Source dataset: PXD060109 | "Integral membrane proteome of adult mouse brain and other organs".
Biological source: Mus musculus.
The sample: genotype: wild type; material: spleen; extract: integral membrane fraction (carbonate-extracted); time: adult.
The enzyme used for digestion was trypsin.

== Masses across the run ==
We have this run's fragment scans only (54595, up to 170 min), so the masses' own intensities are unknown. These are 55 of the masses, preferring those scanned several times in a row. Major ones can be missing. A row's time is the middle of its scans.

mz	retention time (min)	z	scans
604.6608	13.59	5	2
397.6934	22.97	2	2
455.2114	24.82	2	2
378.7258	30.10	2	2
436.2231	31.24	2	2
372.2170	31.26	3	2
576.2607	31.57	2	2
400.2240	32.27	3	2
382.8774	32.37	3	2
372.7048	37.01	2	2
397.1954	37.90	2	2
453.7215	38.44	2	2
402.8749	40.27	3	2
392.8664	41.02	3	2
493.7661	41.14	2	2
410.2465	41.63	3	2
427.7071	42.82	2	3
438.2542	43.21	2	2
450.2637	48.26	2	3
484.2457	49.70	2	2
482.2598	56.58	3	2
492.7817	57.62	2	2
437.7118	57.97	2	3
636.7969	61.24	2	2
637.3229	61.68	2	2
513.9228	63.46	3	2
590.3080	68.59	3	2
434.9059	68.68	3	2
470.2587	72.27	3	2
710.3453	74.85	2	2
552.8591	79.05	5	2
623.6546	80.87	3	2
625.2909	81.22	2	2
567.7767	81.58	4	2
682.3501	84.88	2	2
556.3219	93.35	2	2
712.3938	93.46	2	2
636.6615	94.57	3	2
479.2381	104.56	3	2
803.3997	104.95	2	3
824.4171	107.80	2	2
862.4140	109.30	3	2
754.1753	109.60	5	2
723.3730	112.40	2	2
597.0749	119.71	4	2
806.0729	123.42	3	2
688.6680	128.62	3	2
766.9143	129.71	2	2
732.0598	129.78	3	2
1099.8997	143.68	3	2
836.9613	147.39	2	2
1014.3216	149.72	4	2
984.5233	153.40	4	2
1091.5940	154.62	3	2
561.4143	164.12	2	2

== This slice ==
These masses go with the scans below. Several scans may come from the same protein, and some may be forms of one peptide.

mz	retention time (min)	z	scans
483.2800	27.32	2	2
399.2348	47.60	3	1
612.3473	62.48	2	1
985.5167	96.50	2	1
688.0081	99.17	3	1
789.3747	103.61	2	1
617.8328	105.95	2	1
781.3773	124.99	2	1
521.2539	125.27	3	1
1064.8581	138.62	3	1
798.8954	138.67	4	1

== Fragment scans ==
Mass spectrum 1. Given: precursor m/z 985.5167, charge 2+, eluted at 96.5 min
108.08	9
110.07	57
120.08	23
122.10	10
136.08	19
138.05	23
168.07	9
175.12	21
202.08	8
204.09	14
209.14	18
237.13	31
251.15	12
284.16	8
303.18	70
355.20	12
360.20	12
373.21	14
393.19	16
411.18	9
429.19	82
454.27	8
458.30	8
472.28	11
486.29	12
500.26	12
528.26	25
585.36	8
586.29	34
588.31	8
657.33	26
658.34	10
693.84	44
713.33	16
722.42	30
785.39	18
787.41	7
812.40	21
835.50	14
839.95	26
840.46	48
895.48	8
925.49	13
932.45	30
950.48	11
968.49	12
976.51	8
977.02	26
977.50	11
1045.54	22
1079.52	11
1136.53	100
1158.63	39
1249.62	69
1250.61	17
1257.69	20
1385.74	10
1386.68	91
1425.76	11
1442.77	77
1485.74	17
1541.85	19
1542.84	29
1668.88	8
Sequences that fit:
1. YQHVGQVLLFQAPEAGGR, 0.99
Fragment ions:
175.12 y1 +R
360.20 y4 +AGG
586.29 y6 +PE
657.33 y7 +A
785.39 y8 +Q
932.45 y9 +F
1045.54 y10 +L
1158.63 y11 +L
1257.69 y12 +V
1385.74 y13 +Q
1442.77 y14 +G
1541.85 y15 +V
839.95 y16++ +H
429.19 b3 +YQH
528.26 b4 +V
713.33 b6 +GQ
812.40 b7 +V
925.49 b8 +L
1425.76 y14-NH3
895.48 y17-NH3++
411.18 b3-H2O
500.26 a4
976.51 precursor-H2O++
977.02 precursor-NH3++
209.14 int HV-CO
237.13 int HV
110.07 imm. H
120.08 imm. F
136.08 imm. Y
840.46 y16++ iso1
1542.84 y15 iso1

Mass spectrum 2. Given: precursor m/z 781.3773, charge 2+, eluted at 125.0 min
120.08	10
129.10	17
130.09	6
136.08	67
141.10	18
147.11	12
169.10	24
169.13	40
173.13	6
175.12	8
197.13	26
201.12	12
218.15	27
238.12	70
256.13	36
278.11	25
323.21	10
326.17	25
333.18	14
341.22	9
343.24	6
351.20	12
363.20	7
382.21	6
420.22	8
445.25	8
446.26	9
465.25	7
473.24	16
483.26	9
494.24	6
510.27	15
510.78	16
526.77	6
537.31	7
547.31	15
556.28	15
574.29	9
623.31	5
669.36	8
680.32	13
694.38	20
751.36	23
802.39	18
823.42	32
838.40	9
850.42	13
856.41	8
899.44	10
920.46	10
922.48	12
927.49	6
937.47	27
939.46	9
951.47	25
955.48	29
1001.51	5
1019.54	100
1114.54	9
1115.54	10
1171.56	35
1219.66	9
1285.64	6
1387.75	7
Sequences that fit:
1. GGYLGYTVAWMTSR, 0.99
Fragment ions:
175.12 y1 +R
363.20 y3 +TS
494.24 y4 +M
680.32 y5 +W
751.36 y6 +A
850.42 y7 +V
951.47 y8 +T
1114.54 y9 +Y
1171.56 y10 +G
278.11 b3 +GGY
136.08 imm. Y
1115.54 y9 iso1
Further peaks fit a co-eluting peptide: ASGPGLNTTGVPASLPVEFTIDAK (3+), giving y1 147.11, y2 218.15, y3 333.18, y4 446.26, b6 483.26, y5 547.31, y6 694.38, y7 823.42, y8 922.48, b11 955.48, y9 1019.54, y11 1219.66, y13 1387.75

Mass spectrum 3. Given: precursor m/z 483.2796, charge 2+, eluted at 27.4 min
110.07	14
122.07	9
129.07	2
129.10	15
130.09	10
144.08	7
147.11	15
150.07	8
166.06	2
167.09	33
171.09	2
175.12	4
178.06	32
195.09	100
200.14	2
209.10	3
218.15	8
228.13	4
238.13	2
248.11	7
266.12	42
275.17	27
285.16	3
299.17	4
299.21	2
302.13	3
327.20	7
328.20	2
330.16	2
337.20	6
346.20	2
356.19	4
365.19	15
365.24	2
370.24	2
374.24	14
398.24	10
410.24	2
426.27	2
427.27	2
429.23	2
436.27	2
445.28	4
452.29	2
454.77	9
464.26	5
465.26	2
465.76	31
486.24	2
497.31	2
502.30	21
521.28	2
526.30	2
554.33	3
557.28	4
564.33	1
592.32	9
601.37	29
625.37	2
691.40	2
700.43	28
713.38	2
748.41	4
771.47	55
Sequences that fit:
1. GHAVVGAVGAK, 0.99
Fragment ions:
147.11 y1 +K
218.15 y2 +A
275.17 y3 +G
374.24 y4 +V
445.28 y5 +A
502.30 y6 +G
601.37 y7 +V
700.43 y8 +V
771.47 y9 +A
454.77 y10++ +H
195.09 b2 +GH
266.12 b3 +A
365.19 b4 +V
464.26 b5 +V
521.28 b6 +G
592.32 b7 +A
346.20 b8++ +V
748.41 b9 +G
129.10 y1-H2O
130.09 y1-NH3
200.14 y2-H2O
248.11 b3-H2O
167.09 a2
238.13 a3
337.20 a4
436.27 a5
129.07 int GA
209.10 int HA
228.13 int VGA
285.16 int GAVG
299.17 int AVGA
327.20 int AVVG
110.07 imm. H

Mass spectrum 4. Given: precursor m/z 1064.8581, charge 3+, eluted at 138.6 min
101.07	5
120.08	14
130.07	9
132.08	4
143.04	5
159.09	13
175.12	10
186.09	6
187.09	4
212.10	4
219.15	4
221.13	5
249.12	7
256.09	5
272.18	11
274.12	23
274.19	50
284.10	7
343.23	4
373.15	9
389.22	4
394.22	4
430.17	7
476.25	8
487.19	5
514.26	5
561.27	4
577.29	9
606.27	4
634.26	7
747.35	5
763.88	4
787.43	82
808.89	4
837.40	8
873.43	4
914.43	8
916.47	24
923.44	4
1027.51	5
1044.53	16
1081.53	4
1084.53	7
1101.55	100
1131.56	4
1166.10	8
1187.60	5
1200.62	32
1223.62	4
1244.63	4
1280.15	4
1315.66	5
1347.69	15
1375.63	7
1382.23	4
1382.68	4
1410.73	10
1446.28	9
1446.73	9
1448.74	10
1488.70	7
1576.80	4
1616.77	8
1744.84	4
Sequences that fit:
1. DWAGGFLDLREDLQGATFVGQEPLTSDVR, 0.99
Fragment ions:
175.12 y1 +R
274.19 y2 +V
389.22 y3 +D
476.25 y4 +S
577.29 y5 +T
787.43 y7 +PL
394.22 y7++
916.47 y8 +E
1044.53 y9 +Q
1101.55 y10 +G
1200.62 y11 +V
1347.69 y12 +F
1448.74 y13 +T
1576.80 y15 +GA
1166.10 y21++
1223.62 y22++ +D
1280.15 y23++ +L
1410.73 y26++ +GGF
373.15 b3 +DWA
430.17 b4 +G
487.19 b5 +G
634.26 b6 +F
747.35 b7 +L
1131.56 b10 +DLR
1375.63 b12 +ED
1488.70 b13 +L
1616.77 b14 +Q
808.89 b14++
837.40 b15++ +G
1744.84 b16 +A
923.44 b17++ +T
1027.51 y9-NH3
514.26 y9-NH3++
1084.53 y10-NH3
284.10 b2-H2O
914.43 b17-H2O++
274.12 a2
606.27 a6
186.09 int QG
221.13 int TF-CO
249.12 int TF
101.07 imm. Q
120.08 imm. F
159.09 imm. W

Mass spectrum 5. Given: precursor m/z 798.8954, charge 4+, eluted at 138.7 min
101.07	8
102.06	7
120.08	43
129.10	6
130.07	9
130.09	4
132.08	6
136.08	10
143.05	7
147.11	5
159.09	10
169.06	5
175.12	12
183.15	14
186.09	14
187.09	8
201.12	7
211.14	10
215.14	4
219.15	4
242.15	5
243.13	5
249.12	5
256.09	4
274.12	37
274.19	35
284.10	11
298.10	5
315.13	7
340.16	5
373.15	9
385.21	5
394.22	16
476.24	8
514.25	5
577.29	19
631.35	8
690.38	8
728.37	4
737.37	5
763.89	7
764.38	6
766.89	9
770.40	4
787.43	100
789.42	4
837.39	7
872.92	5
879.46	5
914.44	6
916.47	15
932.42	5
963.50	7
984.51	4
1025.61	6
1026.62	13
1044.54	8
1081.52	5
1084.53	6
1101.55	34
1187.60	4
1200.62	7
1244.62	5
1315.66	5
The same neutral mass as scan 4, at another charge and at about the same time. Shared peaks include scan 4's y4, y5, y7, y7++, y8, y9, y10 and y11.
Sequences that fit:
1. DWAGGFLDLREDLQGATFVGQEPLTSDVR, 0.90
Fragment ions:
175.12 y1 +R
274.19 y2 +V
476.24 y4 +SD
577.29 y5 +T
690.38 y6 +L
787.43 y7 +P
394.22 y7++
916.47 y8 +E
1044.54 y9 +Q
1101.55 y10 +G
1200.62 y11 +V
373.15 b3 +DWA
837.39 b15++
872.92 b16++ +A
770.40 y7-NH3
385.21 y7-H2O++
514.25 y9-NH3++
1084.53 y10-NH3
284.10 b2-H2O
914.44 b17-H2O++
274.12 a2
183.15 int PL-CO
186.09 int QG
211.14 int PL
215.14 int LT
242.15 int LQ
249.12 int TF
315.13 int GQE
101.07 imm. Q
102.06 imm. E
120.08 imm. F
159.09 imm. W

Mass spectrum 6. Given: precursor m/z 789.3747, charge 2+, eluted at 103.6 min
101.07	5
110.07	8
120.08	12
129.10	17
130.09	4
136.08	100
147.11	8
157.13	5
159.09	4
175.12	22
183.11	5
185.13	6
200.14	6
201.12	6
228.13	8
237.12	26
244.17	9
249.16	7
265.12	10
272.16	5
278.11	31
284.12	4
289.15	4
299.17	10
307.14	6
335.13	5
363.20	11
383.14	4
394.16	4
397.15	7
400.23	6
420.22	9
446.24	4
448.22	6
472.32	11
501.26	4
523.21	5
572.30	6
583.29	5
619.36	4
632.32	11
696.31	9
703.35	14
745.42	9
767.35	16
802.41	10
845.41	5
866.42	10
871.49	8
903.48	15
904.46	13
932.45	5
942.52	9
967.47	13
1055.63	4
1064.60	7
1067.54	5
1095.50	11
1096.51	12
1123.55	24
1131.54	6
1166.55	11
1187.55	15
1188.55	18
Against scan 2, this peptide measures about 15.99 Da heavier. Shared peaks include that scan's b3, y1 and y3. Shifted by that mass: that scan's y5 to 696.31, y6 to 767.35, y7 to 866.42, y8 to 967.47, y10 to 1187.55.
Sequences that fit:
1. GGYLGYTVAWM[Oxidation]TSR, 0.99
Fragment ions:
175.12 y1 +R
363.20 y3 +TS
696.31 y5 +WM[Oxidation]
767.35 y6 +A
866.42 y7 +V
967.47 y8 +T
1187.55 y10 +GY
278.11 b3 +GGY
448.22 b5 +LG
446.24 y4-CH4SO
632.32 y5-CH4SO
703.35 y6-CH4SO
1123.55 y10-CH4SO
420.22 a5
272.16 int TVA
136.08 imm. Y
159.09 imm. W
1188.55 y10 iso1
Further peaks fit a co-eluting peptide: ALNLAYSSIYGSYR (2+), giving b2 185.13, b3 299.17, y7 845.41, y8 932.45, y10 1166.55

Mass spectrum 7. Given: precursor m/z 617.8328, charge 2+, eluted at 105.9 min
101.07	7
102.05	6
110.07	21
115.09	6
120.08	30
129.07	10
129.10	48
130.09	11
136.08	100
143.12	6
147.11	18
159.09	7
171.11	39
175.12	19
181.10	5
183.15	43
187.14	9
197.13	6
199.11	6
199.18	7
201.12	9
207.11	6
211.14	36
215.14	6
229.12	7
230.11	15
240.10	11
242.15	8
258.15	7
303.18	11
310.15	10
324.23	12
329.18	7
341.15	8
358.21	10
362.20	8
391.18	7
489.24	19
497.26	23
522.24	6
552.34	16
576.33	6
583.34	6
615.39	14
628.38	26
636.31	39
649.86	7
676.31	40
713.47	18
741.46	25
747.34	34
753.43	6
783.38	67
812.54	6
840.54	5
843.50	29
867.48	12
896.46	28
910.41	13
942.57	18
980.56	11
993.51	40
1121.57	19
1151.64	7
Sequences that fit:
1. IGAPLFFGEQR, 0.99
Fragment ions:
175.12 y1 +R
303.18 y2 +Q
489.24 y4 +GE
636.31 y5 +F
783.38 y6 +F
896.46 y7 +L
993.51 y8 +P
497.26 y8++
1121.57 y10 +GA
171.11 b2 +IG
242.15 b3 +A
310.15 y5-NH3++
143.12 a2
358.21 int PLF
101.07 imm. Q
102.05 imm. E
120.08 imm. F

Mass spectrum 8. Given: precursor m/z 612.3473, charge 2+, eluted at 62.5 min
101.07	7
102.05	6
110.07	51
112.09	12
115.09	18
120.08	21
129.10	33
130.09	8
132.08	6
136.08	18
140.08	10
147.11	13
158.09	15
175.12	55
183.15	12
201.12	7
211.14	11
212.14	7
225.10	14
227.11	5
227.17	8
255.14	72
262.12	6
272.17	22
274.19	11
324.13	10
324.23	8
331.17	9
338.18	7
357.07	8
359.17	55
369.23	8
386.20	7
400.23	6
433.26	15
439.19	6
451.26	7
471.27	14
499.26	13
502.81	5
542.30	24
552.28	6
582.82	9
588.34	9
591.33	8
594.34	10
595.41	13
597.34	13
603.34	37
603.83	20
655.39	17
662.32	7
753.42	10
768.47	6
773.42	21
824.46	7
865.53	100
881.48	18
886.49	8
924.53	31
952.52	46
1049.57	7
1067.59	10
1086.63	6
Sequences that fit:
1. [Formyl]-SSRPLLAAGAPR, 0.70
2. S[Formyl]SRPLLAAGAPR, 0.10
3. SS[Formyl]RPLLAAGAPR, 0.10
Same sequence; the site is what is uncertain.
Fragment ions (best match):
175.12 y1 +R
272.17 y2 +P
400.23 y4 +GA
471.27 y5 +A
542.30 y6 +A
655.39 y7 +L
768.47 y8 +L
865.53 y9 +P
433.26 y9++
359.17 b3 +[Formyl]-SSR
753.42 b7
824.46 b8 +A
881.48 b9 +G
952.52 b10 +A
1049.57 b11 +P
158.09 y1-NH3
255.14 y2-NH3
502.81 y10-NH3++
439.19 b4-NH3
552.28 b5-NH3
331.17 a3
924.53 a10
603.34 precursor-H2O++
603.83 precursor-NH3++
183.15 int PL-CO
211.14 int PL
227.17 int LL
324.23 int PLL
112.09 imm. R-NH3

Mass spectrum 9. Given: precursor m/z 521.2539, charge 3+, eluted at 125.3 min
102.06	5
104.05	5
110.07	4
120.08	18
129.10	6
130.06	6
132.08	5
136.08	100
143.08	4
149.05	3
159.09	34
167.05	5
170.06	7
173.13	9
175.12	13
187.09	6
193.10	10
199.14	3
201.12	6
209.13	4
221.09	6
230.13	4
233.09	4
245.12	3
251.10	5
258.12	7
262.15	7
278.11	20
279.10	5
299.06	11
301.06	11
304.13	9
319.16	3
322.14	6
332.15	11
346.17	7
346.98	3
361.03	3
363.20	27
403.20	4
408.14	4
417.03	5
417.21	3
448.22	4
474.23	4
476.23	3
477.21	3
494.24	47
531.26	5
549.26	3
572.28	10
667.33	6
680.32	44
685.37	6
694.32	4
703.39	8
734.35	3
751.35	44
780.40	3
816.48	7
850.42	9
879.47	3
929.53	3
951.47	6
The same neutral mass as scan 2, at another charge and at about the same time. Shared peaks include that scan's b3, y1, y3, y4, y5, y6, y7 and y8.
Sequences that fit:
1. GGYLGYTVAWMTSR, 0.99
Fragment ions:
175.12 y1 +R
262.15 y2 +S
363.20 y3 +T
494.24 y4 +M
680.32 y5 +W
751.35 y6 +A
850.42 y7 +V
951.47 y8 +T
278.11 b3 +GGY
448.22 b5 +LG
245.12 y2-NH3
346.17 y3-NH3
476.23 y4-H2O
477.21 y4-NH3
332.15 y5-NH3++
549.26 y9-NH3++
694.32 b7-H2O
173.13 int TV-CO
193.10 int GY-CO
201.12 int TV
221.09 int GY
230.13 int AW-CO
233.09 int MT
258.12 int AW
304.13 int GYT-H2O
322.14 int GYT
104.05 imm. M
136.08 imm. Y
159.09 imm. W

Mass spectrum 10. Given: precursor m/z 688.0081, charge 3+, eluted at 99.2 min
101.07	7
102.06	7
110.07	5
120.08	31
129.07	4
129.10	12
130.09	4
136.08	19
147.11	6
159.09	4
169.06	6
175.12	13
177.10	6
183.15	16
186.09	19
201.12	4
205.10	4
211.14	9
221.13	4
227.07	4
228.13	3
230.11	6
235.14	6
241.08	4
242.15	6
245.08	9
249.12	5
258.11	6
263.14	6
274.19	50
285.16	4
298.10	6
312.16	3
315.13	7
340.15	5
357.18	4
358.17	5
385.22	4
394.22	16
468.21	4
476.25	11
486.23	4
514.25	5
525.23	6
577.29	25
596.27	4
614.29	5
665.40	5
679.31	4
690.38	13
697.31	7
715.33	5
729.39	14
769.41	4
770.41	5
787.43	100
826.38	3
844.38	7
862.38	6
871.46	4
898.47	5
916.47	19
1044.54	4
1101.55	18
Relative to scan 4, this peptide measures about 1130.55 Da lighter. Shared peaks include scan 4's y1, y2, y4, y5, y7, y7++, y8 and y10. Moved by the same mass: scan 4's b12 to 245.08 (b2 here).
Sequences that fit:
1. EDLQGATFVGQEPLTSDVR, 0.99
Fragment ions:
175.12 y1 +R
274.19 y2 +V
476.25 y4 +SD
577.29 y5 +T
690.38 y6 +L
787.43 y7 +P
394.22 y7++
916.47 y8 +E
1101.55 y10 +GQ
245.08 b2 +ED
715.33 b7
230.11 y4-NH3++
770.41 y7-NH3
385.22 y7-H2O++
898.47 y8-H2O
514.25 y9-NH3++
227.07 b2-H2O
340.15 b3-H2O
468.21 b4-H2O
525.23 b5-H2O
697.31 b7-H2O
844.38 b8-H2O
102.06 a1
129.07 int GA
183.15 int PL-CO
186.09 int QG
211.14 int PL
221.13 int TF-CO
242.15 int LQ
249.12 int TF
258.11 int QE
285.16 int VGQ
315.13 int GQE
357.18 int DLQ
101.07 imm. Q
120.08 imm. F

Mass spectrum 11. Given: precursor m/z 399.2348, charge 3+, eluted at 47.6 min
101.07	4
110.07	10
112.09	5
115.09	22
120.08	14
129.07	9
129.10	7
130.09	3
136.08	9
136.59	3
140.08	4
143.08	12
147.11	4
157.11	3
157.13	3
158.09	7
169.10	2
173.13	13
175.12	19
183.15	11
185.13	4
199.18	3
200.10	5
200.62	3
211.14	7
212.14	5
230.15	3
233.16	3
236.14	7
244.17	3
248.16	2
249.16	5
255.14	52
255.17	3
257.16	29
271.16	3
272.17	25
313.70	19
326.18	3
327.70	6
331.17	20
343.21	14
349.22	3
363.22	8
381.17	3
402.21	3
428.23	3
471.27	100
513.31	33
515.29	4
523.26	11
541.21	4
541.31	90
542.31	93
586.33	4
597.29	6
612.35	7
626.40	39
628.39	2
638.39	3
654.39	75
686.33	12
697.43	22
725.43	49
Sequences that fit:
1. SSRPLLAAGAPR, 0.99
Fragment ions:
175.12 y1 +R
272.17 y2 +P
136.59 y2++
343.21 y3 +A
200.62 y4++ +G
471.27 y5 +A
236.14 y5++
542.31 y6 +A
331.17 b3 +SSR
428.23 b4 +P
541.31 b5 +L
271.16 b5++
654.39 b6 +L
327.70 b6++
725.43 b7 +A
363.22 b7++
157.11 y1-H2O
158.09 y1-NH3
255.14 y2-NH3
326.18 y3-NH3
513.31 a5
626.40 a6
697.43 a7
101.07 int AG-CO
115.09 int AA-CO
129.07 int AG
143.08 int AA
157.13 int LA-CO
169.10 int AP
183.15 int PL-CO
185.13 int LA
200.10 int AAG
211.14 int PL
112.09 imm. R-NH3

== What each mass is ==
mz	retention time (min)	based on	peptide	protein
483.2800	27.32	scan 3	GHAVVGAVGAK	Itgal
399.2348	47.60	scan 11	SSRPLLAAGAPR	Itgal
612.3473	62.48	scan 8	[Formyl]-SSRPLLAAGAPR (site uncertain)	Itgal
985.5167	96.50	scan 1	YQHVGQVLLFQAPEAGGR	Itgal
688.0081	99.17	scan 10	EDLQGATFVGQEPLTSDVR	Itgal
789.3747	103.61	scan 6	GGYLGYTVAWM[Oxidation]TSR	Itgal
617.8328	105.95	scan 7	IGAPLFFGEQR	Itgal
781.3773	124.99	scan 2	GGYLGYTVAWMTSR	Itgal
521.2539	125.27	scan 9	GGYLGYTVAWMTSR	Itgal
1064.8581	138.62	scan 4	DWAGGFLDLREDLQGATFVGQEPLTSDVR	Itgal
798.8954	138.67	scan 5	DWAGGFLDLREDLQGATFVGQEPLTSDVR	Itgal

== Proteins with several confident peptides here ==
- Scans 1, 2, 3, 4, 5, 6, 7, 8, 9, 10 and 11: 7 peptides of Integrin alpha-L (Itgal, P24063). These scans cover residues 359-442 and 478-488 of its 1162 residues.